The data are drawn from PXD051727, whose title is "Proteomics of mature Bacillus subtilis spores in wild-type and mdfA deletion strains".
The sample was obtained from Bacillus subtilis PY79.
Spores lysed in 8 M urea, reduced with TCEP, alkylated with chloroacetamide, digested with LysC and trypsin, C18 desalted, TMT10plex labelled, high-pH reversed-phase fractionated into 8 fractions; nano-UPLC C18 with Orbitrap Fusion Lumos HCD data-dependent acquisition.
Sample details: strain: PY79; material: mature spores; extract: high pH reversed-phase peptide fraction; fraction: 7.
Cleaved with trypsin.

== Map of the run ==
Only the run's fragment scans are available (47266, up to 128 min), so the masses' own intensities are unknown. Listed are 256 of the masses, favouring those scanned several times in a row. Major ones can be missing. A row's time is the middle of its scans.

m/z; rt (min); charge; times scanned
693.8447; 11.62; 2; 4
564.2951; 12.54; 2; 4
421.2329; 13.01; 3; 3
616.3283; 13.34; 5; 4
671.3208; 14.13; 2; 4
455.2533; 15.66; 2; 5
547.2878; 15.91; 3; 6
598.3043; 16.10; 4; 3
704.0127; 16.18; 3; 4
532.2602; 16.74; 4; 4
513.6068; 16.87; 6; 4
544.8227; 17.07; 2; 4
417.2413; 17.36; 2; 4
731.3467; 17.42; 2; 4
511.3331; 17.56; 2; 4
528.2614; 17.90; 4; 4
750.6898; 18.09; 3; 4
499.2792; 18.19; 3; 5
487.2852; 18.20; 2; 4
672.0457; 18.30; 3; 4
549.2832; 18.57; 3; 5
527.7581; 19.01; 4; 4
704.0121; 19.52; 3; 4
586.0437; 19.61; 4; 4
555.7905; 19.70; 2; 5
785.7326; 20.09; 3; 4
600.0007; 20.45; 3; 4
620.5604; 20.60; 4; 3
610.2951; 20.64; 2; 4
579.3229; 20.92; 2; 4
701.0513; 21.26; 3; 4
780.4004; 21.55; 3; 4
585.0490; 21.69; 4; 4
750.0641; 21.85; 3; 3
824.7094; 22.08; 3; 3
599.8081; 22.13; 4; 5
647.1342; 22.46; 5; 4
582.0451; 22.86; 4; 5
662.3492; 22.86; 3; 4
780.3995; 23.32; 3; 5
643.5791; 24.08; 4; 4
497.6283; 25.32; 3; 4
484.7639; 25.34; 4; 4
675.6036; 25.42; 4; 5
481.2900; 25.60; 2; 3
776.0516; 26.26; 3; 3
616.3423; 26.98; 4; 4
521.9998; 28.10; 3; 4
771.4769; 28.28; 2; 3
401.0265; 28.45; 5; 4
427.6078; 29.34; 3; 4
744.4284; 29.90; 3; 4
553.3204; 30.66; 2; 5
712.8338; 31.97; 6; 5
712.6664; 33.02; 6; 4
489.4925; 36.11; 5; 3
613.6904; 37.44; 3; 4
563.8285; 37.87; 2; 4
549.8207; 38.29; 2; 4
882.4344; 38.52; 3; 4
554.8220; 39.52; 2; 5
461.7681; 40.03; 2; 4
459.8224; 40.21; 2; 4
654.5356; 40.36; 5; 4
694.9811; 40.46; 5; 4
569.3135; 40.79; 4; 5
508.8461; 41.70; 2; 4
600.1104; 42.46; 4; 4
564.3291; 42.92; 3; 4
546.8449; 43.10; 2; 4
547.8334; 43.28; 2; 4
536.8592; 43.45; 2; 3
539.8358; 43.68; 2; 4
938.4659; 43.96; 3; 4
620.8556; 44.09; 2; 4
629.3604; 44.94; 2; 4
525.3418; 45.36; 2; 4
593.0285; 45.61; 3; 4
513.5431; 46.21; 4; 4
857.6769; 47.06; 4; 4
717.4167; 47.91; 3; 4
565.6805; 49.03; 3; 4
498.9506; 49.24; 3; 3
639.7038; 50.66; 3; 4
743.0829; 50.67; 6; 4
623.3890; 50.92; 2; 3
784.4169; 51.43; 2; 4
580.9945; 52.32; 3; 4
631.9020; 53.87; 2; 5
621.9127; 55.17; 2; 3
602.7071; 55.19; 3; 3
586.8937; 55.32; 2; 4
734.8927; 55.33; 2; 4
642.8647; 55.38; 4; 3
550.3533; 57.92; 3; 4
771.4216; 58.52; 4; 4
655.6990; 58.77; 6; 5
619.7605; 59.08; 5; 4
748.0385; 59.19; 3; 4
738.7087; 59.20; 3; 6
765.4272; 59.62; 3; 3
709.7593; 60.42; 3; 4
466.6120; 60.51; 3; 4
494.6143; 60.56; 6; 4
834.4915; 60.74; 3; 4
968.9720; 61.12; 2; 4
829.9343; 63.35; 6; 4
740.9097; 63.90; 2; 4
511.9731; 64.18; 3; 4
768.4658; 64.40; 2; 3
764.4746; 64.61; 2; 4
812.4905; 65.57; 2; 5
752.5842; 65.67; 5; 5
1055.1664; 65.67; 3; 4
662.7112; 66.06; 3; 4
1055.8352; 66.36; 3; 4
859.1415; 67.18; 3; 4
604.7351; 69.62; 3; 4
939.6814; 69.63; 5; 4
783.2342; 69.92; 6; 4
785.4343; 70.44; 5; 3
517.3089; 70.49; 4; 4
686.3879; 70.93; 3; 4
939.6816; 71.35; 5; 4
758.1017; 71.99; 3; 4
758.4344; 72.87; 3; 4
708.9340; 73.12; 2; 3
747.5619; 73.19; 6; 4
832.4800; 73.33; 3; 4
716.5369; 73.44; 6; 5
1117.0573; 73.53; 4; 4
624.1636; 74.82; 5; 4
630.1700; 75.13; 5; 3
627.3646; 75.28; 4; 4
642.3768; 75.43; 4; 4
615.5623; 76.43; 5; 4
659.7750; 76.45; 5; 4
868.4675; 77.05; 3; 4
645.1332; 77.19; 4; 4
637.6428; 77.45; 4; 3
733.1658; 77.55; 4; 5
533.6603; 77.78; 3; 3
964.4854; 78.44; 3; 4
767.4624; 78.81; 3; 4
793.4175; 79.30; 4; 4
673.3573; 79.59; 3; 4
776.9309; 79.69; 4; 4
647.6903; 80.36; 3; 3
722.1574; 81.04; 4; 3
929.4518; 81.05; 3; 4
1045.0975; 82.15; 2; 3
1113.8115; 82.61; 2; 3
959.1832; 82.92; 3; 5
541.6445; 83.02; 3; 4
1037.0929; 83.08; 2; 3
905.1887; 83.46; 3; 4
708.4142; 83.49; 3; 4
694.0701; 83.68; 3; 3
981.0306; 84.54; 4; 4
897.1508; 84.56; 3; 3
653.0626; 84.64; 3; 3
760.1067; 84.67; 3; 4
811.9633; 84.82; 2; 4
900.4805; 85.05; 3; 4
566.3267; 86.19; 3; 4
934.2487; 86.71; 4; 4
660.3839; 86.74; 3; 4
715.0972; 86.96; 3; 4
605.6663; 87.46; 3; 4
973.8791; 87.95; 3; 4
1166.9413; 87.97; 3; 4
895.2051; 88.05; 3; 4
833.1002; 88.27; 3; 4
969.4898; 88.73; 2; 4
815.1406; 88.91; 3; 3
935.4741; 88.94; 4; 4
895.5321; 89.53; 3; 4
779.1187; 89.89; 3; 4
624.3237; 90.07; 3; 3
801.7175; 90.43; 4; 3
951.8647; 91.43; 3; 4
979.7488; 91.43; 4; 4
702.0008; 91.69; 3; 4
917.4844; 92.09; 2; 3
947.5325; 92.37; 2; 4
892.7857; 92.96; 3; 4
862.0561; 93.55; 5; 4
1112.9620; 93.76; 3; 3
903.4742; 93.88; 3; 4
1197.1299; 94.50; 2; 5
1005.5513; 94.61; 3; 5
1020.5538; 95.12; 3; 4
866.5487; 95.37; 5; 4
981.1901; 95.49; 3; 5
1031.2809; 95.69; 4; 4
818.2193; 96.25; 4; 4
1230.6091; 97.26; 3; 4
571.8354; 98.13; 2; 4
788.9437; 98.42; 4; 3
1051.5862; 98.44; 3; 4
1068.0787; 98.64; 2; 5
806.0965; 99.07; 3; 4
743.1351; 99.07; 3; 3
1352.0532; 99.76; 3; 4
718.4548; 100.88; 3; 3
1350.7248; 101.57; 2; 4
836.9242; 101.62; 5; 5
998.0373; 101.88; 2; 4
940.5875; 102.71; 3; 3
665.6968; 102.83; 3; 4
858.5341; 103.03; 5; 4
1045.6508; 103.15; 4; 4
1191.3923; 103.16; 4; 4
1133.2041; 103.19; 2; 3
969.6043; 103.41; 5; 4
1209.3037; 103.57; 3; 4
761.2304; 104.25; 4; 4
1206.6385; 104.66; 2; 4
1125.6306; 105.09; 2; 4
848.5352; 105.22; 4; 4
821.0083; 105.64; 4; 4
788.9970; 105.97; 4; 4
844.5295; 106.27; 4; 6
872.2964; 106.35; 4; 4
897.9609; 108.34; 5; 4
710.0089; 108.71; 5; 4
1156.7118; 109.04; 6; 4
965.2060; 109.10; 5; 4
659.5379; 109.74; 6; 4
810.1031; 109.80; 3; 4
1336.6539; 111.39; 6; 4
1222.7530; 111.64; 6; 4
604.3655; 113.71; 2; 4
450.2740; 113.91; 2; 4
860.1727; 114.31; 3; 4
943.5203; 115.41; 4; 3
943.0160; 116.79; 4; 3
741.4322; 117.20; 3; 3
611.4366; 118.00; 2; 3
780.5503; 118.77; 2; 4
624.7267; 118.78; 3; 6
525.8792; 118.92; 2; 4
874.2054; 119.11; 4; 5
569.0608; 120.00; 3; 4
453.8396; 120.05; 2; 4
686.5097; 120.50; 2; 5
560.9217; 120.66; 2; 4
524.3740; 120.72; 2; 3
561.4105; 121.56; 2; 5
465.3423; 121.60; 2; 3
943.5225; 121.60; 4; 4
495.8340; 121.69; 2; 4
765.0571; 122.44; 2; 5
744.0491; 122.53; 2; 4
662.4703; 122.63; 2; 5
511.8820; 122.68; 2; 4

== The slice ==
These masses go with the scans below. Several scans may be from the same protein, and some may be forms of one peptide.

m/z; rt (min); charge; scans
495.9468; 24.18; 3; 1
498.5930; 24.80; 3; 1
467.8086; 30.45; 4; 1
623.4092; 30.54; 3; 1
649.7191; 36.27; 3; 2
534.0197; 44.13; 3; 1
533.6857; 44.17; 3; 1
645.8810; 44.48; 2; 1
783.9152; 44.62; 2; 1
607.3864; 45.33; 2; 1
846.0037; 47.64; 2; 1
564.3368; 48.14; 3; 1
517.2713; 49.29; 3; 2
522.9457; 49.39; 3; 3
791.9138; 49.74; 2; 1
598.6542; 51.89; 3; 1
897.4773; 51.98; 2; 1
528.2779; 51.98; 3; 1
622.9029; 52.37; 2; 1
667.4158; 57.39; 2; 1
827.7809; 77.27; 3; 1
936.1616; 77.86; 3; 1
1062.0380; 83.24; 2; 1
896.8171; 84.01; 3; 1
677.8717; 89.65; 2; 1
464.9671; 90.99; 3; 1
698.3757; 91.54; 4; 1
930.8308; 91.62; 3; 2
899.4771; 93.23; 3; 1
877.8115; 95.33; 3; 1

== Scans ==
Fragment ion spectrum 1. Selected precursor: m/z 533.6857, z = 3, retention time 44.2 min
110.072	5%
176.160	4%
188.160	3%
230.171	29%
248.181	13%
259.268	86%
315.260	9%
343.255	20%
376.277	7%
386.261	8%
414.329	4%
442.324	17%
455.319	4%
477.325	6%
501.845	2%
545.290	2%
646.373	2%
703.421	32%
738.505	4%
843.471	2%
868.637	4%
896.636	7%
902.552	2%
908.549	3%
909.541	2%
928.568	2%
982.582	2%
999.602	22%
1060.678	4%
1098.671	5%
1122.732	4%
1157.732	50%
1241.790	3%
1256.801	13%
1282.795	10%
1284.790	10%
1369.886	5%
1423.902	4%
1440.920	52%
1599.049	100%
Hits:
  (tmt)-LVPK(tmt)PETK(tmt) (99%)
Source protein: Glycolate oxidase subunit GlcD (glcD, P94535)
Identified fragments:
* 230.171 = cleaved tag
* 315.260 = a1
* 343.255 = b1
* 376.277 = y1
* 414.329 = a2
* 442.324 = b2
* 477.325 = y2
* 703.421 = y4
* 868.637 = a4
* 896.636 = b4
* 1060.678 = y5
* 1122.732 = b6
* 1157.732 = y6
* 1256.801 = y7
* 1599.049 = p

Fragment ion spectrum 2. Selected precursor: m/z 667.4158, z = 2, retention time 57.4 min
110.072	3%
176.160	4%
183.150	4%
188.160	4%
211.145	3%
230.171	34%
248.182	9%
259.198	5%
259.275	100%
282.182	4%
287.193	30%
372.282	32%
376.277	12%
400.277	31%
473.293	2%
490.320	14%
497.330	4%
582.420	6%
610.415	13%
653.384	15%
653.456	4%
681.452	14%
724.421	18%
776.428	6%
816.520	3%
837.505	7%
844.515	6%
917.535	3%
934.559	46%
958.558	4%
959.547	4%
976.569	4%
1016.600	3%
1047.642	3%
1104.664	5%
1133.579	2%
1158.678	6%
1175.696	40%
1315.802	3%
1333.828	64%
Hits:
  (tmt)-GLPLAYNK(tmt) (99%)
Source protein: Argininosuccinate lyase (argH, O34858)
Identified fragments:
* 183.150 = LP-CO internal
* 211.145 = LP internal
* 230.171 = cleaved tag
* 259.198 = a1
* 282.182 = PLA internal
* 287.193 = b1
* 372.282 = a2
* 376.277 = y1
* 400.277 = b2
* 473.293 = y2-NH3
* 490.320 = y2
* 497.330 = b3
* 582.420 = a4
* 610.415 = b4
* 653.384 = y3
* 653.456 = a5
* 681.452 = b5
* 724.421 = y4
* 816.520 = a6
* 837.505 = y5
* 844.515 = b6
* 917.535 = y6-NH3
* 934.559 = y6
* 958.558 = b7
* 1047.642 = y7
* 1333.828 = p

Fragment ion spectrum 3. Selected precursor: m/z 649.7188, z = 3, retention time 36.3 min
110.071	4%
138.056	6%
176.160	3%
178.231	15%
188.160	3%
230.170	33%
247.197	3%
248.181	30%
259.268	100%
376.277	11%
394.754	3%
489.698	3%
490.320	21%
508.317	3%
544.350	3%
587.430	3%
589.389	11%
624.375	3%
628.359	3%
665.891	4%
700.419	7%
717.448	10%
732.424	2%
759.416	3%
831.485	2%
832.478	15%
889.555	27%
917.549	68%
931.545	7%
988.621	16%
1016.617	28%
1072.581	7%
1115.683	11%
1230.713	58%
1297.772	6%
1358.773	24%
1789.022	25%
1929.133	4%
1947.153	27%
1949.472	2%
Hits:
  (tmt)-K(tmt)GSGEVVDQVNK(tmt) (99%)
Source protein: L-cystine-binding protein TcyA (tcyA, P42199)
Identified fragments:
* 230.170 = cleaved tag
* 376.277 = y1
* 394.754 = b4^2
* 490.320 = y2
* 587.430 = b1
* 589.389 = y3
* 700.419 = y4-NH3
* 717.448 = y4
* 832.478 = y5
* 889.555 = a5
* 917.549 = b5
* 931.545 = y6
* 988.621 = a6
* 1016.617 = b6
* 1115.683 = b7
* 1230.713 = b8
* 1358.773 = b9
* 1947.153 = p

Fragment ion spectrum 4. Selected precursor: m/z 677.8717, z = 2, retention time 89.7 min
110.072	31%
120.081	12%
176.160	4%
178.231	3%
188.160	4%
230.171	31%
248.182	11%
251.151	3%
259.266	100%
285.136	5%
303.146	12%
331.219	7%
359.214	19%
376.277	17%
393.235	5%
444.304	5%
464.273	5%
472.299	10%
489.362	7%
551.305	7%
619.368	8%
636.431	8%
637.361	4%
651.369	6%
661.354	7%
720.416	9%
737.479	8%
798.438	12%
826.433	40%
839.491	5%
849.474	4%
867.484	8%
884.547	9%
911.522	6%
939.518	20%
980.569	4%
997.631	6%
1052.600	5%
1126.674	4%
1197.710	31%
Hits:
  (tmt)-YASQFLLHF (85%)
Source protein: Uncharacterized protein YaaC (yaaC, P37526)
Identified fragments:
* 110.072 = imm. H
* 120.081 = imm. F
* 230.171 = cleaved tag
* 285.136 = y2-H2O
* 303.146 = y2
* 393.235 = b1
* 464.273 = b2
* 551.305 = b3
* 661.354 = b4-H2O
* 798.438 = a5
* 826.433 = b5
* 911.522 = a6
* 939.518 = b6
* 1052.600 = b7
Likely co-fragmented peptide: (tmt)-EIFTFLK(tmt) (2+, m/z 678.42): y1 376.277, b2 472.299, y2 489.362, b3 619.368, y3 636.431, b4 720.416, y4 737.479, b5 867.484, y5 884.547, b6 980.569, y6 997.631

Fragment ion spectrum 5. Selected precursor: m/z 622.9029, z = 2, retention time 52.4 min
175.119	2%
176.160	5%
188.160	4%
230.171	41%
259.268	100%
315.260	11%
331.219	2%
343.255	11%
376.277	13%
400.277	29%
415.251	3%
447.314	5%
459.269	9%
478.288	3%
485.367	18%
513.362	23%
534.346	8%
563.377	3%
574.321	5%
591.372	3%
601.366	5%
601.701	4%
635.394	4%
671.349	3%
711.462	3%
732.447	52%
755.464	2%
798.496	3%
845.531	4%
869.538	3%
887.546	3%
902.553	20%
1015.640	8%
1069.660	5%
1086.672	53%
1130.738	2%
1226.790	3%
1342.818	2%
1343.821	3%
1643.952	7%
Hits:
  (tmt)-IGLPTSAK(tmt) (99%)
Source protein: Glycolate oxidase subunit GlcD (glcD, P94535)
Identified fragments:
* 230.171 = cleaved tag
* 315.260 = a1
* 343.255 = b1
* 376.277 = y1
* 400.277 = b2
* 447.314 = y2
* 485.367 = a3
* 513.362 = b3
* 534.346 = y3
* 635.394 = y4
* 711.462 = b5
* 732.447 = y5
* 798.496 = b6
* 845.531 = y6
* 869.538 = b7
* 902.553 = y7

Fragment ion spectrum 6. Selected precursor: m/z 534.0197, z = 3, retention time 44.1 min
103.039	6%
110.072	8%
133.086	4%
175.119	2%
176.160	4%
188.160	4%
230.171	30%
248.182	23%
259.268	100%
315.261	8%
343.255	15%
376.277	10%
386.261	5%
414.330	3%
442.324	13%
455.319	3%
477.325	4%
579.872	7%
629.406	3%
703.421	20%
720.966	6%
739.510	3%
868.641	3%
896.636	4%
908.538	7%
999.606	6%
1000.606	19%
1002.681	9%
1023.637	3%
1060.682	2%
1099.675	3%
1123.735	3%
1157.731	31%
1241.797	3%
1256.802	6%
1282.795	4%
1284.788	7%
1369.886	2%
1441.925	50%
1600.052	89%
Hits:
  (tmt)-LVPK(tmt)PETK(tmt) isolated at M+1 (99%)
Source protein: Glycolate oxidase subunit GlcD (glcD, P94535)
Identified fragments:
* 230.171 = cleaved tag
* 315.261 = a1
* 343.255 = b1
* 376.277 = y1
* 414.330 = a2
* 442.324 = b2
* 477.325 = y2
* 703.421 = y4
* 868.641 = a4
* 896.636 = b4
* 1060.682 = y5
* 1157.731 = y6
* 1256.802 = y7

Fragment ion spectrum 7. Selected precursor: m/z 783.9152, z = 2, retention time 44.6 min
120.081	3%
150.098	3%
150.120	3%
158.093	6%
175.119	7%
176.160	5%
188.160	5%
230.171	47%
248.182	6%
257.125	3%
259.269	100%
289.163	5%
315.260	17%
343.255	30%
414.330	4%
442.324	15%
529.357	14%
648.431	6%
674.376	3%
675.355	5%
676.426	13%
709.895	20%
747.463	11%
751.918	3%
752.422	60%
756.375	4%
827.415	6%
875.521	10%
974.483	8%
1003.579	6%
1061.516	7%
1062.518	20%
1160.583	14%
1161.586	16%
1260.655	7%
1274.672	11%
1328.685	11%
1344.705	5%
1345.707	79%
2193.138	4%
Hits:
  (tmt)-LVSFAQQQM(ox)GGR (99%)
Source protein: Small, acid-soluble spore protein B (sspB, P04832)
Identified fragments:
* 120.081 = imm. F
* 158.093 = y1-NH3
* 175.119 = y1
* 230.171 = cleaved tag
* 289.163 = y3
* 315.260 = a1
* 343.255 = b1
* 414.330 = a2
* 442.324 = b2
* 529.357 = b3
* 648.431 = a4
* 676.426 = b4
* 747.463 = b5
* 751.918 = p-CH4SO^2
* 756.375 = y7-CH4SO
* 827.415 = y8-CH4SO
* 875.521 = b6
* 974.483 = y9-CH4SO
* 1003.579 = b7
* 1061.516 = y10-CH4SO
* 1160.583 = y11-CH4SO
* 1161.586 = y11-CH4SO isotope
* 1260.655 = b9-H2O

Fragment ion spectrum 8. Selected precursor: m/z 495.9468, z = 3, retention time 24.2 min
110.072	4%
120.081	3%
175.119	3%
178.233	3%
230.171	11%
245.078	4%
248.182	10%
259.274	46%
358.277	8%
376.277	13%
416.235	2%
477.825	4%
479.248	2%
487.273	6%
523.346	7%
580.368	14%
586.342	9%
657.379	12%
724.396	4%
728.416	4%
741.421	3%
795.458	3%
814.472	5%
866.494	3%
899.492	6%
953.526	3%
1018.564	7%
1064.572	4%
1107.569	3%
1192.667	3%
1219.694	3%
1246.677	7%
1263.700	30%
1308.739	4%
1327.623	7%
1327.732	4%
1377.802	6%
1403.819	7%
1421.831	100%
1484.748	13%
Hits:
  (tmt)-RM(ox)SAGGTGFK(tmt) (90%)
Source protein: Argininosuccinate lyase (argH, O34858)
Identified fragments:
* 120.081 = imm. F
* 230.171 = cleaved tag
* 358.277 = a1
* 376.277 = y1
* 523.346 = y2
* 580.368 = y3
* 741.421 = b6-CH4SO
* 795.458 = y6
* 866.494 = y7
* 899.492 = b8-CH4SO
* 953.526 = y8

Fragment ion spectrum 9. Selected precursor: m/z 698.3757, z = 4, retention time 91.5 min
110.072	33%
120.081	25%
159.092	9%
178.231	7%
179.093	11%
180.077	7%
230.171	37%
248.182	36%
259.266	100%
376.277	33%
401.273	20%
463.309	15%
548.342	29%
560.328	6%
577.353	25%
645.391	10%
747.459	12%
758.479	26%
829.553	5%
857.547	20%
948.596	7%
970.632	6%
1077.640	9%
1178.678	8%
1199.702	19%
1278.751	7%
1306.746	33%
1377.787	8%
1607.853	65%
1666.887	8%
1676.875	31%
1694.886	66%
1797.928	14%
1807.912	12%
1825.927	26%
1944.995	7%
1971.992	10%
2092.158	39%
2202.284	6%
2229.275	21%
Hits:
  (tmt)-VDFK(tmt)ETQWDSMFAGLNSK(tmt) (99%)
Source protein: L-cystine-binding protein TcyA (tcyA, P42199)
Identified fragments:
* 120.081 = imm. F
* 159.092 = imm. W
* 230.171 = cleaved tag
* 376.277 = y1
* 463.309 = y2
* 560.328 = y3-NH3
* 577.353 = y3
* 747.459 = y5
* 948.596 = b4
* 1077.640 = b5
* 1178.678 = b6
* 1278.751 = a7
* 1306.746 = b7
* 1607.853 = b9
* 1666.887 = a10
* 1676.875 = b10-H2O
* 1694.886 = b10
* 1797.928 = a11
* 1807.912 = b11-H2O
* 1825.927 = b11

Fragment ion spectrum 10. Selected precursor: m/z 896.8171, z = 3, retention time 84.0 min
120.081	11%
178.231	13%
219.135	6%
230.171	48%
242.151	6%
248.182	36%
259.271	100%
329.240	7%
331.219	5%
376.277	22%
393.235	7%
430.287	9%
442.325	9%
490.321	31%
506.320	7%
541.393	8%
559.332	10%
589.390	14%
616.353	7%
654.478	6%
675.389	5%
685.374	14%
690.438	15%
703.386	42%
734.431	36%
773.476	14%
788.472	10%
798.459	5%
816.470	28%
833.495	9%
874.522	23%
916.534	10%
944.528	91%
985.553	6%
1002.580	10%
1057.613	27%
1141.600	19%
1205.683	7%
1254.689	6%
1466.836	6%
Hits:
  (tmt)-TVEGSLQIFTGM(ox)IQTM(ox)TVNK(tmt) (99%)
Source protein: Argininosuccinate lyase (argH, O34858)
Identified fragments:
* 120.081 = imm. F
* 230.171 = cleaved tag
* 242.151 = LQ internal
* 331.219 = b1
* 376.277 = y1
* 430.287 = b2
* 490.321 = y2
* 559.332 = b3
* 589.390 = y3
* 616.353 = b4
* 675.389 = a5
* 685.374 = b5-H2O
* 690.438 = y4
* 703.386 = b5
* 773.476 = y5-CH4SO
* 788.472 = a6
* 798.459 = b6-H2O
* 816.470 = b6
* 874.522 = y6-CH4SO
* 916.534 = a7
* 944.528 = b7
* 1002.580 = y7-CH4SO
* 1057.613 = b8

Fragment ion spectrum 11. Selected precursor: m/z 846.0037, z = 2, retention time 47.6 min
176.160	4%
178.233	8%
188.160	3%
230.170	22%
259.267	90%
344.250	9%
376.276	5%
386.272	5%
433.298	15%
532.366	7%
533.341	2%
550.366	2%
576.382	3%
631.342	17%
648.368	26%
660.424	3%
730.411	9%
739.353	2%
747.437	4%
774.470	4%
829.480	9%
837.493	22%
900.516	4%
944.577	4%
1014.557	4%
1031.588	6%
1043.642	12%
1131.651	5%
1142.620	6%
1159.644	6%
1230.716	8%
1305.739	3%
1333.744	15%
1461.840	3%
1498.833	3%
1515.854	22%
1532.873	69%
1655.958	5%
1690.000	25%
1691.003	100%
Hits:
  (tmt)-RFDVVANQVGK(tmt) (99%)
Source protein: L-cystine-binding protein TcyA (tcyA, P42199)
Identified fragments:
* 230.170 = cleaved tag
* 376.276 = y1
* 386.272 = b1
* 433.298 = y2
* 532.366 = y3
* 533.341 = b2
* 631.342 = b3-NH3
* 648.368 = b3
* 660.424 = y4
* 730.411 = b4-NH3
* 747.437 = b4
* 774.470 = y5
* 829.480 = b5-NH3
* 837.493 = p-NH3^2
* 900.516 = b6-NH3
* 944.577 = y7
* 1014.557 = b7-NH3
* 1031.588 = b7
* 1043.642 = y8
* 1131.651 = a8
* 1142.620 = b8-NH3
* 1159.644 = b8
* 1305.739 = y10
* 1691.003 = p

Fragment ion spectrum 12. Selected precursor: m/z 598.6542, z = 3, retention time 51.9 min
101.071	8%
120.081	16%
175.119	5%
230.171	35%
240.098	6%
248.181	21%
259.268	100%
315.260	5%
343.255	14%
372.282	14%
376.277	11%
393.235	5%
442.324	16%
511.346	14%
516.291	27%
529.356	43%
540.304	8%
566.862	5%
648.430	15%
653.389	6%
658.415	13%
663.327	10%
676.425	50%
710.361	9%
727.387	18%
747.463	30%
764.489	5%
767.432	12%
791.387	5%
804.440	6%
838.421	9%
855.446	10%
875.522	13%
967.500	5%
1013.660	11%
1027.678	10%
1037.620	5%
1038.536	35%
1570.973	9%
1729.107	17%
Relative to scan 7, this peptide measures about 227.12 Da heavier. Recurring here: that scan's b1, b2, b3, b4, b5 and b6. Shifted by that mass: scan 7's y3 to 516.291 (y5 here).
Hits:
  (tmt)-LVSFAQQQM(ox)GGRVQ (99%)
Source protein: Small, acid-soluble spore protein B (sspB, P04832)
Identified fragments:
* 101.071 = imm. Q
* 120.081 = imm. F
* 230.171 = cleaved tag
* 315.260 = a1
* 343.255 = b1
* 442.324 = b2
* 511.346 = b3-H2O
* 516.291 = y5
* 529.356 = b3
* 648.430 = a4
* 658.415 = b4-H2O
* 663.327 = y6
* 676.425 = b4
* 727.387 = y7-CH4SO
* 747.463 = b5
* 791.387 = y7
* 855.446 = y8-CH4SO
* 875.522 = b6

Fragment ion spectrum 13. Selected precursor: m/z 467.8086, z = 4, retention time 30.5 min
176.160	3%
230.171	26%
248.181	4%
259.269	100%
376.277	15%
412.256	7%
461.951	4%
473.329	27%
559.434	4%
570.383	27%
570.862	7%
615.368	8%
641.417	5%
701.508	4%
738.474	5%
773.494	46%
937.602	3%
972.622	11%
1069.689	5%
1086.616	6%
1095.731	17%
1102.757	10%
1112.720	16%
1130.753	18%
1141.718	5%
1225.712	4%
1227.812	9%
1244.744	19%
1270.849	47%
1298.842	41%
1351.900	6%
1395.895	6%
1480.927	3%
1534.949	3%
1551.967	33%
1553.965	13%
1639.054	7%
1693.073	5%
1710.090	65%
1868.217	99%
Hits:
  (tmt)-K(tmt)ADK(tmt)PAPPK(tmt) (99%)
Source protein: Spore coat protein O (cotO, O31622)
Identified fragments:
* 230.171 = cleaved tag
* 376.277 = y1
* 473.329 = y2
* 559.434 = a1
* 570.383 = y3
* 641.417 = y4
* 738.474 = y5
* 773.494 = b3
* 1095.731 = y6
* 1102.757 = a4
* 1130.753 = b4
* 1227.812 = b5
* 1270.849 = a6
* 1298.842 = b6
* 1395.895 = b7
* 1868.217 = p

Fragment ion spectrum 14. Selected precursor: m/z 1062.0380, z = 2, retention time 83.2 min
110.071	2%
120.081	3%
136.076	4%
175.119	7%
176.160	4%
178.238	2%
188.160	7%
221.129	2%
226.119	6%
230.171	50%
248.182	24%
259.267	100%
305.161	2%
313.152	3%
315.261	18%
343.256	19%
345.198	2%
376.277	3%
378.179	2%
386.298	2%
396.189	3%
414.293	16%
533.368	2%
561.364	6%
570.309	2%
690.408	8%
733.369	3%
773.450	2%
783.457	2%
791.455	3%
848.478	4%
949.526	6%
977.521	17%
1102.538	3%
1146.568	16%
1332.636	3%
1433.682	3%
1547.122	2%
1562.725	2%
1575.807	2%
Hits:
  (tmt)-IAFETGEPQSTYFTFR (99%)
Source protein: L-cystine-binding protein TcyA (tcyA, P42199)
Identified fragments:
* 120.081 = imm. F
* 136.076 = imm. Y
* 175.119 = y1
* 230.171 = cleaved tag
* 305.161 = y2-NH3
* 313.152 = PQS internal
* 315.261 = a1
* 343.256 = b1
* 386.298 = a2
* 414.293 = b2
* 533.368 = a3
* 561.364 = b3
* 570.309 = y4
* 690.408 = b4
* 733.369 = y5
* 773.450 = b5-H2O
* 791.455 = b5
* 848.478 = b6
* 949.526 = a7
* 977.521 = b7
* 1146.568 = y9
* 1332.636 = y11
* 1433.682 = y12
* 1562.725 = y13

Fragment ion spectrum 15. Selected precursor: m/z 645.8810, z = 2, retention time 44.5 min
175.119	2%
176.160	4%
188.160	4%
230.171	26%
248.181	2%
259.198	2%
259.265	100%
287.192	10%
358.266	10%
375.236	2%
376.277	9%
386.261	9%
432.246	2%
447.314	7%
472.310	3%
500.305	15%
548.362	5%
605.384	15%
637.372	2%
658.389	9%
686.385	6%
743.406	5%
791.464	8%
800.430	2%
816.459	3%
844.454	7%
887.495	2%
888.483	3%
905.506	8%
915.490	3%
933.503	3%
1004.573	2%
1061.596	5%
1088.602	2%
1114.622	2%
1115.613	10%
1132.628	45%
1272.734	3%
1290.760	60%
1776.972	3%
Hits:
  (tmt)-GVNWGTAK(tmt) (99%)
Source protein: Probable low-affinity inorganic phosphate transporter (pit, O34436)
Identified fragments:
* 230.171 = cleaved tag
* 259.198 = a1
* 287.192 = b1
* 358.266 = a2
* 376.277 = y1
* 386.261 = b2
* 447.314 = y2
* 472.310 = a3
* 500.305 = b3
* 548.362 = y3
* 605.384 = y4
* 637.372 = p-NH3^2
* 658.389 = a4
* 686.385 = b4
* 743.406 = b5
* 791.464 = y5
* 816.459 = a6
* 844.454 = b6
* 887.495 = y6-H2O
* 888.483 = y6-NH3
* 905.506 = y6
* 915.490 = b7
* 1004.573 = y7
* 1290.760 = p

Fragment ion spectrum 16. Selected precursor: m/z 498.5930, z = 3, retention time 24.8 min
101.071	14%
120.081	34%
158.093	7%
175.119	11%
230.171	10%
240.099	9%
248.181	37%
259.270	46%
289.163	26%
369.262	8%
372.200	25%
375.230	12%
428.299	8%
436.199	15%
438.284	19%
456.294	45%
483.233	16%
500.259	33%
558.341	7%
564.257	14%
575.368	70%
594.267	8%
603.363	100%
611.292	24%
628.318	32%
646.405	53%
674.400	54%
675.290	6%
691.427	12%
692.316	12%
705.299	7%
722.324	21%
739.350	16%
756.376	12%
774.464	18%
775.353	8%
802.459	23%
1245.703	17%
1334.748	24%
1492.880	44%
Relative to scan 7, this peptide measures about 73.06 Da lighter. The peaks in common include scan 7's y1 and y3. Moved by the same mass: scan 7's b2 to 369.262 (b3 here), b3 to 456.294 (b4 here), b4 to 603.363 (b5 here), b5 to 674.400 (b6 here), b6 to 802.459 (b7 here).
Hits:
  RLVSFAQQQM(ox)GGR (99%)
Source protein: Small, acid-soluble spore protein B (sspB, P04832)
Identified fragments:
* 101.071 = imm. Q
* 120.081 = imm. F
* 158.093 = y1-NH3
* 175.119 = y1
* 289.163 = y3
* 369.262 = b3
* 372.200 = y4-CH4SO
* 428.299 = a4
* 436.199 = y4
* 438.284 = b4-H2O
* 456.294 = b4
* 500.259 = y5-CH4SO
* 564.257 = y5
* 575.368 = a5
* 603.363 = b5
* 628.318 = y6-CH4SO
* 646.405 = a6
* 674.400 = b6
* 675.290 = y6-NH3
* 692.316 = y6
* 756.376 = y7-CH4SO
* 774.464 = a7
* 802.459 = b7

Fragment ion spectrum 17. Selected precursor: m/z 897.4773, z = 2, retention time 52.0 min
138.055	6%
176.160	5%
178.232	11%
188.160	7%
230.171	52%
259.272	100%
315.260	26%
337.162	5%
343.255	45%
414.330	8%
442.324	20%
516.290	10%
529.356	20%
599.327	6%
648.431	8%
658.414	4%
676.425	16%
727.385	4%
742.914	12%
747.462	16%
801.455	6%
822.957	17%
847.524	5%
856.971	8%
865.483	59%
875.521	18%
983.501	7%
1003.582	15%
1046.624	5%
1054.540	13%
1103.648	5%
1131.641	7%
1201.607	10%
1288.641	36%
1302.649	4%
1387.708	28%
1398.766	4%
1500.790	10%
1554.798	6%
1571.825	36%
The same neutral mass as scan 12, in a different charge state and at about the same time. Shared peaks include that scan's b1, b2, b3, b4, b5, b6 and y5.
Hits:
  (tmt)-LVSFAQQQM(ox)GGRVQ (99%)
Source protein: Small, acid-soluble spore protein B (sspB, P04832)
Identified fragments:
* 230.171 = cleaved tag
* 315.260 = a1
* 343.255 = b1
* 414.330 = a2
* 442.324 = b2
* 516.290 = y5
* 529.356 = b3
* 599.327 = y6-CH4SO
* 648.431 = a4
* 658.414 = b4-H2O
* 676.425 = b4
* 727.385 = y7-CH4SO
* 747.462 = b5
* 847.524 = a6
* 865.483 = p-CH4SO^2
* 875.521 = b6
* 983.501 = y9-CH4SO
* 1003.582 = b7
* 1054.540 = y10-CH4SO
* 1103.648 = a8
* 1131.641 = b8
* 1201.607 = y11-CH4SO
* 1288.641 = y12-CH4SO
* 1387.708 = y13-CH4SO

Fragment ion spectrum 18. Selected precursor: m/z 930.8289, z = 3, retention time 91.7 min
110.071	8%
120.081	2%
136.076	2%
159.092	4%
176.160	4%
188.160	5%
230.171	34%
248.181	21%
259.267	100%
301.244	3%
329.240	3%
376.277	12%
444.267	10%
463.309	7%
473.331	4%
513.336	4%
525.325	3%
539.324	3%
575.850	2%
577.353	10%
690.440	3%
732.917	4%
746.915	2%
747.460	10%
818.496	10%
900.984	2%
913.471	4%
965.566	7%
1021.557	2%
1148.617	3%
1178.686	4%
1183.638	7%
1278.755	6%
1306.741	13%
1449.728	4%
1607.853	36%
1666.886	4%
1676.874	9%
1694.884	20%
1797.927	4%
Same neutral mass as scan 9, in a different charge state and at about the same time. Recurring here: that scan's b6, b7, b9, b10, y1, y2, y3 and y5.
Hits:
  (tmt)-VDFK(tmt)ETQWDSMFAGLNSK(tmt) (99%)
Source protein: L-cystine-binding protein TcyA (tcyA, P42199)
Identified fragments:
* 120.081 = imm. F
* 159.092 = imm. W
* 230.171 = cleaved tag
* 301.244 = a1
* 329.240 = b1
* 376.277 = y1
* 444.267 = b2
* 463.309 = y2
* 539.324 = b5^2
* 577.353 = y3
* 690.440 = y4
* 746.915 = b8^2
* 747.460 = y5
* 818.496 = y6
* 913.471 = b11^2
* 965.566 = y7
* 1178.686 = b6
* 1183.638 = y9
* 1278.755 = a7
* 1306.741 = b7
* 1607.853 = b9
* 1666.886 = a10
* 1676.874 = b10-H2O
* 1694.884 = b10

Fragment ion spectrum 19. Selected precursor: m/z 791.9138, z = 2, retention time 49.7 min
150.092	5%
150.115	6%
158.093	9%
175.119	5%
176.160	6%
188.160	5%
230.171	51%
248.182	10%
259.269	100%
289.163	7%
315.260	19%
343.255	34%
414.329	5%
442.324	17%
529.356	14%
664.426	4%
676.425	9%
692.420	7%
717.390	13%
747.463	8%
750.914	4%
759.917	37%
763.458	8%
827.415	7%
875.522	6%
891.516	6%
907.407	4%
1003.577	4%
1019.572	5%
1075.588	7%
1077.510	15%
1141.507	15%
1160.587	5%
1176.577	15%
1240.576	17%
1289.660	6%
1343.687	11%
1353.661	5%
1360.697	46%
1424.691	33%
Against scan 7, the neutral mass is about 16.00 Da heavier. The peaks in common include that scan's b2, b3, b4, b5, b6, b7, y1 and y3.
Hits:
  (tmt)-LVSFAQQQM(diox)GGR (90%)
Source protein: Small, acid-soluble spore protein B (sspB, P04832)
Identified fragments:
* 158.093 = y1-NH3
* 175.119 = y1
* 230.171 = cleaved tag
* 289.163 = y3
* 315.260 = a1
* 343.255 = b1
* 414.329 = a2
* 442.324 = b2
* 529.356 = b3
* 676.425 = b4
* 747.463 = b5
* 875.522 = b6
* 907.407 = y8
* 1003.577 = b7
* 1141.507 = y10
* 1240.576 = y11

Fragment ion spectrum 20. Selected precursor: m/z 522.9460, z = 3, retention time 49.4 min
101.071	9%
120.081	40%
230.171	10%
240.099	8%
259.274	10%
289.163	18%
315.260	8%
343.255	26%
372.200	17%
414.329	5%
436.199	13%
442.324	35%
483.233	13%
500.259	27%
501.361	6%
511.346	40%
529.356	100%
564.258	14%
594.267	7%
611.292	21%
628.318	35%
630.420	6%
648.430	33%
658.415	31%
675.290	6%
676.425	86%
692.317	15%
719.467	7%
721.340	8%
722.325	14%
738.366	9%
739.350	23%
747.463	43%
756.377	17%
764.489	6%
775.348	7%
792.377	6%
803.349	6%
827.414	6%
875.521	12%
The same neutral mass as scan 7, at another charge, but 5 min later. The peaks in common include scan 7's b1, b2, b3, b4, b5, b6 and y3.
Hits:
  (tmt)-LVSFAQQQM(ox)GGR (99%)
Source protein: Small, acid-soluble spore protein B (sspB, P04832)
Identified fragments:
* 101.071 = imm. Q
* 120.081 = imm. F
* 230.171 = cleaved tag
* 289.163 = y3
* 315.260 = a1
* 343.255 = b1
* 372.200 = y4-CH4SO
* 414.329 = a2
* 436.199 = y4
* 442.324 = b2
* 500.259 = y5-CH4SO
* 501.361 = a3
* 511.346 = b3-H2O
* 529.356 = b3
* 564.258 = y5
* 628.318 = y6-CH4SO
* 648.430 = a4
* 658.415 = b4-H2O
* 675.290 = y6-NH3
* 676.425 = b4
* 692.317 = y6
* 719.467 = a5
* 747.463 = b5
* 756.377 = y7-CH4SO
* 803.349 = y7-NH3
* 827.414 = y8-CH4SO
* 875.521 = b6

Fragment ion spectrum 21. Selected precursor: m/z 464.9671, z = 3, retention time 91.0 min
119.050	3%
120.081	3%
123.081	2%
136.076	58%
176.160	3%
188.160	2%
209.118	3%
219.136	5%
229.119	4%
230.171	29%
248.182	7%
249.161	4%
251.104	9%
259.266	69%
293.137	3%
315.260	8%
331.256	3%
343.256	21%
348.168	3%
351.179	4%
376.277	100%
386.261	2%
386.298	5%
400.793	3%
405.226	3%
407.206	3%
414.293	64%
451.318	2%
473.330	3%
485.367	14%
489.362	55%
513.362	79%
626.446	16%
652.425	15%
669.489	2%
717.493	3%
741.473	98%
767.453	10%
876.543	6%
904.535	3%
Hits:
  (tmt)-LAVLN(deam)YLK(tmt) (99%)
Source protein: L-cystine-binding protein TcyA (tcyA, P42199)
Identified fragments:
* 136.076 = imm. Y
* 229.119 = LN(deam) internal
* 230.171 = cleaved tag
* 315.260 = a1
* 343.256 = b1
* 376.277 = y1
* 386.298 = a2
* 414.293 = b2
* 485.367 = a3
* 489.362 = y2
* 513.362 = b3
* 626.446 = b4
* 652.425 = y3
* 741.473 = b5
* 767.453 = y4
* 876.543 = a6
* 904.535 = b6

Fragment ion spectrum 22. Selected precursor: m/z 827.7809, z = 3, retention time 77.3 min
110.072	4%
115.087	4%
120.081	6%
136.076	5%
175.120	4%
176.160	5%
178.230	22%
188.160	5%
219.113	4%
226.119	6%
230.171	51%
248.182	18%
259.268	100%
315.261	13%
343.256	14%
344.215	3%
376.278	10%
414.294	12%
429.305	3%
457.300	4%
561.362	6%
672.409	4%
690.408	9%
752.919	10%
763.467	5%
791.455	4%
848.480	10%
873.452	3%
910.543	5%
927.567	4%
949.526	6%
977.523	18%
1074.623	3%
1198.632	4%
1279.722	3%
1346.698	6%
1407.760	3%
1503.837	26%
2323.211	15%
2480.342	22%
Hits:
  (tmt)-IAFETGEPQSTYFTFRK(tmt) isolated at M+1 (95%)
Source protein: L-cystine-binding protein TcyA (tcyA, P42199)
Identified fragments:
* 120.081 = imm. F
* 136.076 = imm. Y
* 230.171 = cleaved tag
* 315.261 = a1
* 343.256 = b1
* 376.278 = y1
* 414.294 = b2
* 561.362 = b3
* 690.408 = b4
* 763.467 = y4-NH3
* 791.455 = b5
* 848.480 = b6
* 910.543 = y5-NH3
* 927.567 = y5
* 949.526 = a7
* 977.523 = b7
* 1503.837 = y10
* 2480.342 = p

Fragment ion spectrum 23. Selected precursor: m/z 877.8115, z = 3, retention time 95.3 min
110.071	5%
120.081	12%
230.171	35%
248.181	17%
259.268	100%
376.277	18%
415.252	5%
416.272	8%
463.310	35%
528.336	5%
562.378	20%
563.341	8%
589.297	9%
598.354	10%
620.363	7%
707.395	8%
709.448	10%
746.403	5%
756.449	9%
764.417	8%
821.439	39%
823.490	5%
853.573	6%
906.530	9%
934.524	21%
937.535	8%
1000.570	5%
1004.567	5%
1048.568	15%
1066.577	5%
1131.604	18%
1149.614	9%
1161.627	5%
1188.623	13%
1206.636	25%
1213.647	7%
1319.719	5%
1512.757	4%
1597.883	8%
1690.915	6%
Hits:
  (tmt)-SVFGSGGLNTGIVFENNFVSK(tmt) (99%)
Source protein: Spore germination protein-like protein YpzD (ypzD, O32013)
Identified fragments:
* 120.081 = imm. F
* 230.171 = cleaved tag
* 376.277 = y1
* 416.272 = b2
* 463.310 = y2
* 562.378 = y3
* 563.341 = b3
* 620.363 = b4
* 707.395 = b5
* 709.448 = y4
* 746.403 = b6-H2O
* 764.417 = b6
* 821.439 = b7
* 823.490 = y5
* 906.530 = a8
* 934.524 = b8
* 937.535 = y6
* 1048.568 = b9
* 1066.577 = y7
* 1131.604 = b10-H2O
* 1149.614 = b10
* 1188.623 = b11-H2O
* 1206.636 = b11
* 1213.647 = y8
* 1319.719 = b12

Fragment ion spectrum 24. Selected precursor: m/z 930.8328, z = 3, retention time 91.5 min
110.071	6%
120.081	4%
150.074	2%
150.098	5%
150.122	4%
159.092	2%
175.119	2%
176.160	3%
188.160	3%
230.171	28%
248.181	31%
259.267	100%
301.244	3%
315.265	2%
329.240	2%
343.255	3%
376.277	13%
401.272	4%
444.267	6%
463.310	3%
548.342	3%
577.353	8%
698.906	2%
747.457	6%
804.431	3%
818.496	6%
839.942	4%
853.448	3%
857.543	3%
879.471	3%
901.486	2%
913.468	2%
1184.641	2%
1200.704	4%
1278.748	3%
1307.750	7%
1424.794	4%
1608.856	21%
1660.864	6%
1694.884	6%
Same neutral mass as scan 9, at another charge and at about the same time. Recurring here: that scan's b10, y1, y2, y3 and y5.
Hits:
  (tmt)-VDFK(tmt)ETQWDSMFAGLNSK(tmt) (99%)
Source protein: L-cystine-binding protein TcyA (tcyA, P42199)
Identified fragments:
* 120.081 = imm. F
* 159.092 = imm. W
* 230.171 = cleaved tag
* 301.244 = a1
* 329.240 = b1
* 376.277 = y1
* 444.267 = b2
* 463.310 = y2
* 577.353 = y3
* 747.457 = y5
* 804.431 = b9^2
* 818.496 = y6
* 913.468 = b11^2
* 1694.884 = b10

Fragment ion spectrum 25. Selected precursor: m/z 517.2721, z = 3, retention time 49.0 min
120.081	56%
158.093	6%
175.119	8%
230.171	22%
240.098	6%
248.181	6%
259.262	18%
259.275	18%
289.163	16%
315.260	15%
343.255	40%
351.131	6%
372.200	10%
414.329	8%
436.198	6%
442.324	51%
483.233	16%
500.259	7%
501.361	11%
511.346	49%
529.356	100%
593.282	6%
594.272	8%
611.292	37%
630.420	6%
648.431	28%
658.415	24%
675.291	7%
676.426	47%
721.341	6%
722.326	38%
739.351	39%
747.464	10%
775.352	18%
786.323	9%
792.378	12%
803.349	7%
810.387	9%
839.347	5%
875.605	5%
Hits:
  (tmt)-LVSFAQ(-nh3)QQM(ox)GGR (25%)
  (tmt)-LVSFAQQQ(-nh3)M(ox)GGR (25%)
  (tmt)-LVSFAQQ(-nh3)QM(ox)GGR (25%)
Source protein: Small, acid-soluble spore protein B (sspB, P04832), if the peptide is right
Identified fragments for the leading candidate:
* 120.081 = imm. F
* 158.093 = y1-NH3
* 175.119 = y1
* 230.171 = cleaved tag
* 240.098 = Q(-nh3)Q internal
* 289.163 = y3
* 315.260 = a1
* 343.255 = b1
* 372.200 = y4-CH4SO
* 414.329 = a2
* 436.198 = y4
* 442.324 = b2
* 500.259 = y5-CH4SO
* 501.361 = a3
* 511.346 = b3-H2O
* 529.356 = b3
* 648.431 = a4
* 658.415 = b4-H2O
* 675.291 = y6-NH3
* 676.426 = b4
* 739.351 = y7-CH4SO
* 747.464 = b5
* 786.323 = y7-NH3
* 803.349 = y7
* 810.387 = y8-CH4SO

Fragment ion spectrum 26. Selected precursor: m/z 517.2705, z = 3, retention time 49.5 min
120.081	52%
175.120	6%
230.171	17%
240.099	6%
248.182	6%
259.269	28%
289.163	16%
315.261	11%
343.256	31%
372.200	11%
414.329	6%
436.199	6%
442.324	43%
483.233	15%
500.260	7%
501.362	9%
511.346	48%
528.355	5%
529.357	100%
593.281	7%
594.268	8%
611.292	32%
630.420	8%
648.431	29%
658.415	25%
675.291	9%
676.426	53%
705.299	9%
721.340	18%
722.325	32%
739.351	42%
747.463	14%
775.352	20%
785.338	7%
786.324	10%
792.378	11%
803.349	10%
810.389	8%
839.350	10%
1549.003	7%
Hits:
  (tmt)-LVSFAQQ(-nh3)QM(ox)GGR (25%)
  (tmt)-LVSFAQQQ(-nh3)M(ox)GGR (25%)
  (tmt)-LVSFAQ(-nh3)QQM(ox)GGR (25%)
Source protein: Small, acid-soluble spore protein B (sspB, P04832), if the peptide is right
Identified fragments for the leading candidate:
* 120.081 = imm. F
* 175.120 = y1
* 230.171 = cleaved tag
* 240.099 = QQ(-nh3) internal
* 289.163 = y3
* 315.261 = a1
* 343.256 = b1
* 372.200 = y4-CH4SO
* 414.329 = a2
* 436.199 = y4
* 442.324 = b2
* 500.260 = y5-CH4SO
* 501.362 = a3
* 511.346 = b3-H2O
* 529.357 = b3
* 611.292 = y6-CH4SO
* 648.431 = a4
* 658.415 = b4-H2O
* 675.291 = y6
* 676.426 = b4
* 739.351 = y7-CH4SO
* 747.463 = b5
* 786.324 = y7-NH3
* 803.349 = y7
* 810.389 = y8-CH4SO

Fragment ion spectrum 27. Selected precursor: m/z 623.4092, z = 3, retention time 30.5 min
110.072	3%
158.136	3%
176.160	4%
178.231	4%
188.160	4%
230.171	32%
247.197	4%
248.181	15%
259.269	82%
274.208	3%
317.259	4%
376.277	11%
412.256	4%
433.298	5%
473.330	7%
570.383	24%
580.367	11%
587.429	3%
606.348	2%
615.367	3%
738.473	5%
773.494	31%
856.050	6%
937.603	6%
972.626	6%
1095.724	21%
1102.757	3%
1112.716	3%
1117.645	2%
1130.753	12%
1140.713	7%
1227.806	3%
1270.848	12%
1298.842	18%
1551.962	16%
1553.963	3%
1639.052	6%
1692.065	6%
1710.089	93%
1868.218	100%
Same neutral mass as scan 13, in a different charge state and at about the same time. The peaks in common include scan 13's b4, b5, b6, y1, y2, y3, y5 and y6.
Hits:
  (tmt)-K(tmt)ADK(tmt)PAPPK(tmt) (99%)
Source protein: Spore coat protein O (cotO, O31622)
Identified fragments:
* 230.171 = cleaved tag
* 376.277 = y1
* 473.330 = y2
* 570.383 = y3
* 587.429 = b1
* 738.473 = y5
* 773.494 = b3
* 1095.724 = y6
* 1102.757 = a4
* 1130.753 = b4
* 1227.806 = b5
* 1270.848 = a6
* 1298.842 = b6
* 1868.218 = p

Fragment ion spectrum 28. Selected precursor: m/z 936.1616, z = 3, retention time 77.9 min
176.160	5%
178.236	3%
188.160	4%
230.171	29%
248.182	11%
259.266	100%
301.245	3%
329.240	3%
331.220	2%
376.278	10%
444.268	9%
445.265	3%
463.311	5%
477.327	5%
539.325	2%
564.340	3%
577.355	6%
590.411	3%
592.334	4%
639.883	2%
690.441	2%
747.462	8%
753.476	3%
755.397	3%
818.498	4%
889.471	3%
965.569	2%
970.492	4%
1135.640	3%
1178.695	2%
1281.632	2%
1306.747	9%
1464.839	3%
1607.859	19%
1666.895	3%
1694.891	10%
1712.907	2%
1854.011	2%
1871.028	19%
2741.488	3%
Against scan 24, the neutral mass is about 15.99 Da heavier. Shared peaks include that scan's b1, b2, b10, y1, y2, y3, y5 and y6.
Hits:
  (tmt)-VDFK(tmt)ETQWDSM(ox)FAGLNSK(tmt) (99%)
Source protein: L-cystine-binding protein TcyA (tcyA, P42199)
Identified fragments:
* 230.171 = cleaved tag
* 301.245 = a1
* 329.240 = b1
* 376.278 = y1
* 444.268 = b2
* 463.311 = y2
* 539.325 = b5^2
* 577.355 = y3
* 690.441 = y4
* 747.462 = y5
* 818.498 = y6
* 965.569 = y7
* 1135.640 = y9-CH4SO
* 1178.695 = b6
* 1306.747 = b7
* 1607.859 = b9
* 1666.895 = a10
* 1694.891 = b10
Likely co-fragmented peptide: (tmt)-TNFYSQFYLTK(tmt) (2+, m/z 935.51): b2 445.265, y2 477.327, y3 590.411, b3 592.334, y4 753.476, b4 755.397, b6 970.492

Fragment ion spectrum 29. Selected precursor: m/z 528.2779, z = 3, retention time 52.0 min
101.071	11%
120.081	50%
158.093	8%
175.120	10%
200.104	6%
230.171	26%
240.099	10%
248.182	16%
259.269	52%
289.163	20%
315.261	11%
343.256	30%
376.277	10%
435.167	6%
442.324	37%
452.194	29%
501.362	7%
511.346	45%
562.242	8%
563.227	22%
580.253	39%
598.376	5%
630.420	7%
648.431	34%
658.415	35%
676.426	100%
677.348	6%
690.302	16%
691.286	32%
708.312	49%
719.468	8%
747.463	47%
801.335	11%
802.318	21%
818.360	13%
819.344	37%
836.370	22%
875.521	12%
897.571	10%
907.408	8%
The same neutral mass as scan 19, at another charge, but 2 min later. Shared peaks include scan 19's b1, b2, b4, b5, b6, y1, y3 and y8.
Hits:
  (tmt)-LVSFAQQQM(diox)GGR (90%)
Source protein: Small, acid-soluble spore protein B (sspB, P04832)
Identified fragments:
* 101.071 = imm. Q
* 120.081 = imm. F
* 158.093 = y1-NH3
* 175.120 = y1
* 200.104 = AQ internal
* 230.171 = cleaved tag
* 289.163 = y3
* 315.261 = a1
* 343.256 = b1
* 435.167 = y4-NH3
* 442.324 = b2
* 452.194 = y4
* 501.362 = a3
* 511.346 = b3-H2O
* 563.227 = y5-NH3
* 580.253 = y5
* 648.431 = a4
* 658.415 = b4-H2O
* 676.426 = b4
* 691.286 = y6-NH3
* 708.312 = y6
* 719.468 = a5
* 747.463 = b5
* 819.344 = y7-NH3
* 836.370 = y7
* 875.521 = b6
* 907.408 = y8

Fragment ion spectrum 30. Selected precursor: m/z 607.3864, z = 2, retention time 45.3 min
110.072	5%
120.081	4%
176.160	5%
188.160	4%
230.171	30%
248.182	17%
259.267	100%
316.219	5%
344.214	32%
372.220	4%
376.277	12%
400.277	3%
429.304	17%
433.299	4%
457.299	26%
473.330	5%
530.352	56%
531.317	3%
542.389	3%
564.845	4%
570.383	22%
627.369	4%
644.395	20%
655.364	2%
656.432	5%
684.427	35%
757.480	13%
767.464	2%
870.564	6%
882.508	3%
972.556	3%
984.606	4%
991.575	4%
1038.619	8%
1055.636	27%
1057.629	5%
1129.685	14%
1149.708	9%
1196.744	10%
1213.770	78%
Hits:
  (tmt)-NILNPGK(tmt) (99%)
Source protein: Glycolate oxidase subunit GlcD (glcD, P94535)
Identified fragments:
* 230.171 = cleaved tag
* 316.219 = a1
* 344.214 = b1
* 376.277 = y1
* 429.304 = a2
* 433.299 = y2
* 457.299 = b2
* 530.352 = y3
* 542.389 = a3
* 570.383 = b3
* 627.369 = y4-NH3
* 644.395 = y4
* 656.432 = a4
* 684.427 = b4
* 757.480 = y5
* 870.564 = y6
* 1213.770 = p

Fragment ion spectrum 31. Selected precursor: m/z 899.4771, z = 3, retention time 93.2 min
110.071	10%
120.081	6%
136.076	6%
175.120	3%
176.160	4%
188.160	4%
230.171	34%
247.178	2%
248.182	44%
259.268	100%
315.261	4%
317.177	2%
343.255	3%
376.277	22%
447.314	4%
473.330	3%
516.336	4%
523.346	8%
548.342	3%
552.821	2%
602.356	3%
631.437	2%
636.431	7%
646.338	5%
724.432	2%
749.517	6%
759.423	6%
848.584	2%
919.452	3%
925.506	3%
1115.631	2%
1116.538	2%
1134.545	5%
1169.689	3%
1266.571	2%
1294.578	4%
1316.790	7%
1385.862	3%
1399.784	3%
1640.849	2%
Hits:
  (tmt)-GSGTNLC(cam)GGTC(cam)PTEGGLVLLFK(tmt) (90%)
Source protein: Glycolate oxidase subunit GlcD (glcD, P94535)
Identified fragments:
* 120.081 = imm. F
* 230.171 = cleaved tag
* 376.277 = y1
* 523.346 = y2
* 636.431 = y3
* 646.338 = b5
* 749.517 = y4
* 759.423 = b6
* 848.584 = y5
* 919.452 = b7
* 1116.538 = b10-H2O
* 1134.545 = b10
* 1294.578 = b11

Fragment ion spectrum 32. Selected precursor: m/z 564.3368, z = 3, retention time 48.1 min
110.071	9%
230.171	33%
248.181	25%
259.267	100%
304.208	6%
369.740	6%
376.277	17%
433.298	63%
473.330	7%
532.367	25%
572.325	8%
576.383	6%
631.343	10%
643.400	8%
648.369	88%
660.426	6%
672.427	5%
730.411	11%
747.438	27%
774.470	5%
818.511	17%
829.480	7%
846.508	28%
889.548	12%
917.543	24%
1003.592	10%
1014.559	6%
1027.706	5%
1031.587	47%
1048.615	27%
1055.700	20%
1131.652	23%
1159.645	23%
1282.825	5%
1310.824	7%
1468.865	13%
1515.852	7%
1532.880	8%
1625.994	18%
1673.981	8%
Same neutral mass as scan 11, in a different charge state. The peaks in common include scan 11's b4, b7, b8, y1, y2, y3, y4 and y5.
Hits:
  (tmt)-RFDVVANQVGK(tmt) (99%)
Source protein: L-cystine-binding protein TcyA (tcyA, P42199)
Identified fragments:
* 230.171 = cleaved tag
* 376.277 = y1
* 433.298 = y2
* 532.367 = y3
* 631.343 = b3-NH3
* 643.400 = y4-NH3
* 648.369 = b3
* 660.426 = y4
* 730.411 = b4-NH3
* 747.438 = b4
* 774.470 = y5
* 818.511 = a5
* 829.480 = b5-NH3
* 846.508 = b5
* 889.548 = a6
* 917.543 = b6
* 1003.592 = a7
* 1014.559 = b7-NH3
* 1031.587 = b7
* 1131.652 = a8
* 1159.645 = b8

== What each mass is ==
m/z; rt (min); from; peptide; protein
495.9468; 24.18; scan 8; (tmt)-RM(ox)SAGGTGFK(tmt); argH
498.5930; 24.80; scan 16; RLVSFAQQQM(ox)GGR; sspB
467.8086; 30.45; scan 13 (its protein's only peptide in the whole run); (tmt)-K(tmt)ADK(tmt)PAPPK(tmt); cotO (rests on one peptide)
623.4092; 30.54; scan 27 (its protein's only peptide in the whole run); (tmt)-K(tmt)ADK(tmt)PAPPK(tmt); cotO (rests on one peptide)
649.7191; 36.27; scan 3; (tmt)-K(tmt)GSGEVVDQVNK(tmt); tcyA
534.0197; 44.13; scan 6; (tmt)-LVPK(tmt)PETK(tmt) isolated at M+1; glcD
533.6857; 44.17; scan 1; (tmt)-LVPK(tmt)PETK(tmt); glcD
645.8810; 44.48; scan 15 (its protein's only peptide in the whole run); (tmt)-GVNWGTAK(tmt); pit (rests on one peptide)
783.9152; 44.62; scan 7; (tmt)-LVSFAQQQM(ox)GGR; sspB
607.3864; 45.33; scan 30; (tmt)-NILNPGK(tmt); glcD
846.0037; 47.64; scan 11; (tmt)-RFDVVANQVGK(tmt); tcyA
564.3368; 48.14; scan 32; (tmt)-RFDVVANQVGK(tmt); tcyA
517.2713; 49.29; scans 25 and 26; (tmt)-LVSFAQ(-nh3)QQM(ox)GGR (only a guess); sspB, if the peptide is right
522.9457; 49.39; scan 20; (tmt)-LVSFAQQQM(ox)GGR; sspB
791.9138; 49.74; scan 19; (tmt)-LVSFAQQQM(diox)GGR; sspB
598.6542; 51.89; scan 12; (tmt)-LVSFAQQQM(ox)GGRVQ; sspB
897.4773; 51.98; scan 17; (tmt)-LVSFAQQQM(ox)GGRVQ; sspB
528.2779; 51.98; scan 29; (tmt)-LVSFAQQQM(diox)GGR; sspB
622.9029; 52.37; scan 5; (tmt)-IGLPTSAK(tmt); glcD
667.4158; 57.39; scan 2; (tmt)-GLPLAYNK(tmt); argH
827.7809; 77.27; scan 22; (tmt)-IAFETGEPQSTYFTFRK(tmt) isolated at M+1; tcyA
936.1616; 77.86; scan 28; (tmt)-VDFK(tmt)ETQWDSM(ox)FAGLNSK(tmt); tcyA
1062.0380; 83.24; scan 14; (tmt)-IAFETGEPQSTYFTFR; tcyA
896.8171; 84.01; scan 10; (tmt)-TVEGSLQIFTGM(ox)IQTM(ox)TVNK(tmt); argH
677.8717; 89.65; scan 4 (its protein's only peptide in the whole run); (tmt)-YASQFLLHF; yaaC (rests on one peptide)
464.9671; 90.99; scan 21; (tmt)-LAVLN(deam)YLK(tmt); tcyA
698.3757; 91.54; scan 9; (tmt)-VDFK(tmt)ETQWDSMFAGLNSK(tmt); tcyA
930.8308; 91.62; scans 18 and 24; (tmt)-VDFK(tmt)ETQWDSMFAGLNSK(tmt); tcyA
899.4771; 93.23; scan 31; (tmt)-GSGTNLC(cam)GGTC(cam)PTEGGLVLLFK(tmt); glcD
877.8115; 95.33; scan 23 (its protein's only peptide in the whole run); (tmt)-SVFGSGGLNTGIVFENNFVSK(tmt); ypzD (rests on one peptide)

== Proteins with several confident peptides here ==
- Scans 1, 5, 6, 30 and 31: 4 peptides of Glycolate oxidase subunit GlcD (glcD, P94535). These scans cover residues 71-92, 213-220, 267-274 and 450-456 of its 470 residues.
- Scans 2, 8 and 10: 3 peptides of Argininosuccinate lyase (argH, O34858). These scans cover residues 312-319, 334-353 and 434-443 of its 461 residues.
- Scans 3, 9, 11, 14, 18, 21, 22, 24, 28 and 32: 6 peptides of L-cystine-binding protein TcyA (tcyA, P42199). These scans cover residues 87-115, 200-207 and 216-243 of its 268 residues.
- Scans 7, 12, 16, 17, 19, 20 and 29: 3 peptides of Small, acid-soluble spore protein B (sspB, P04832). These scans cover residues 53-67 of its 67 residues. Scans 25 and 26 may belong here too.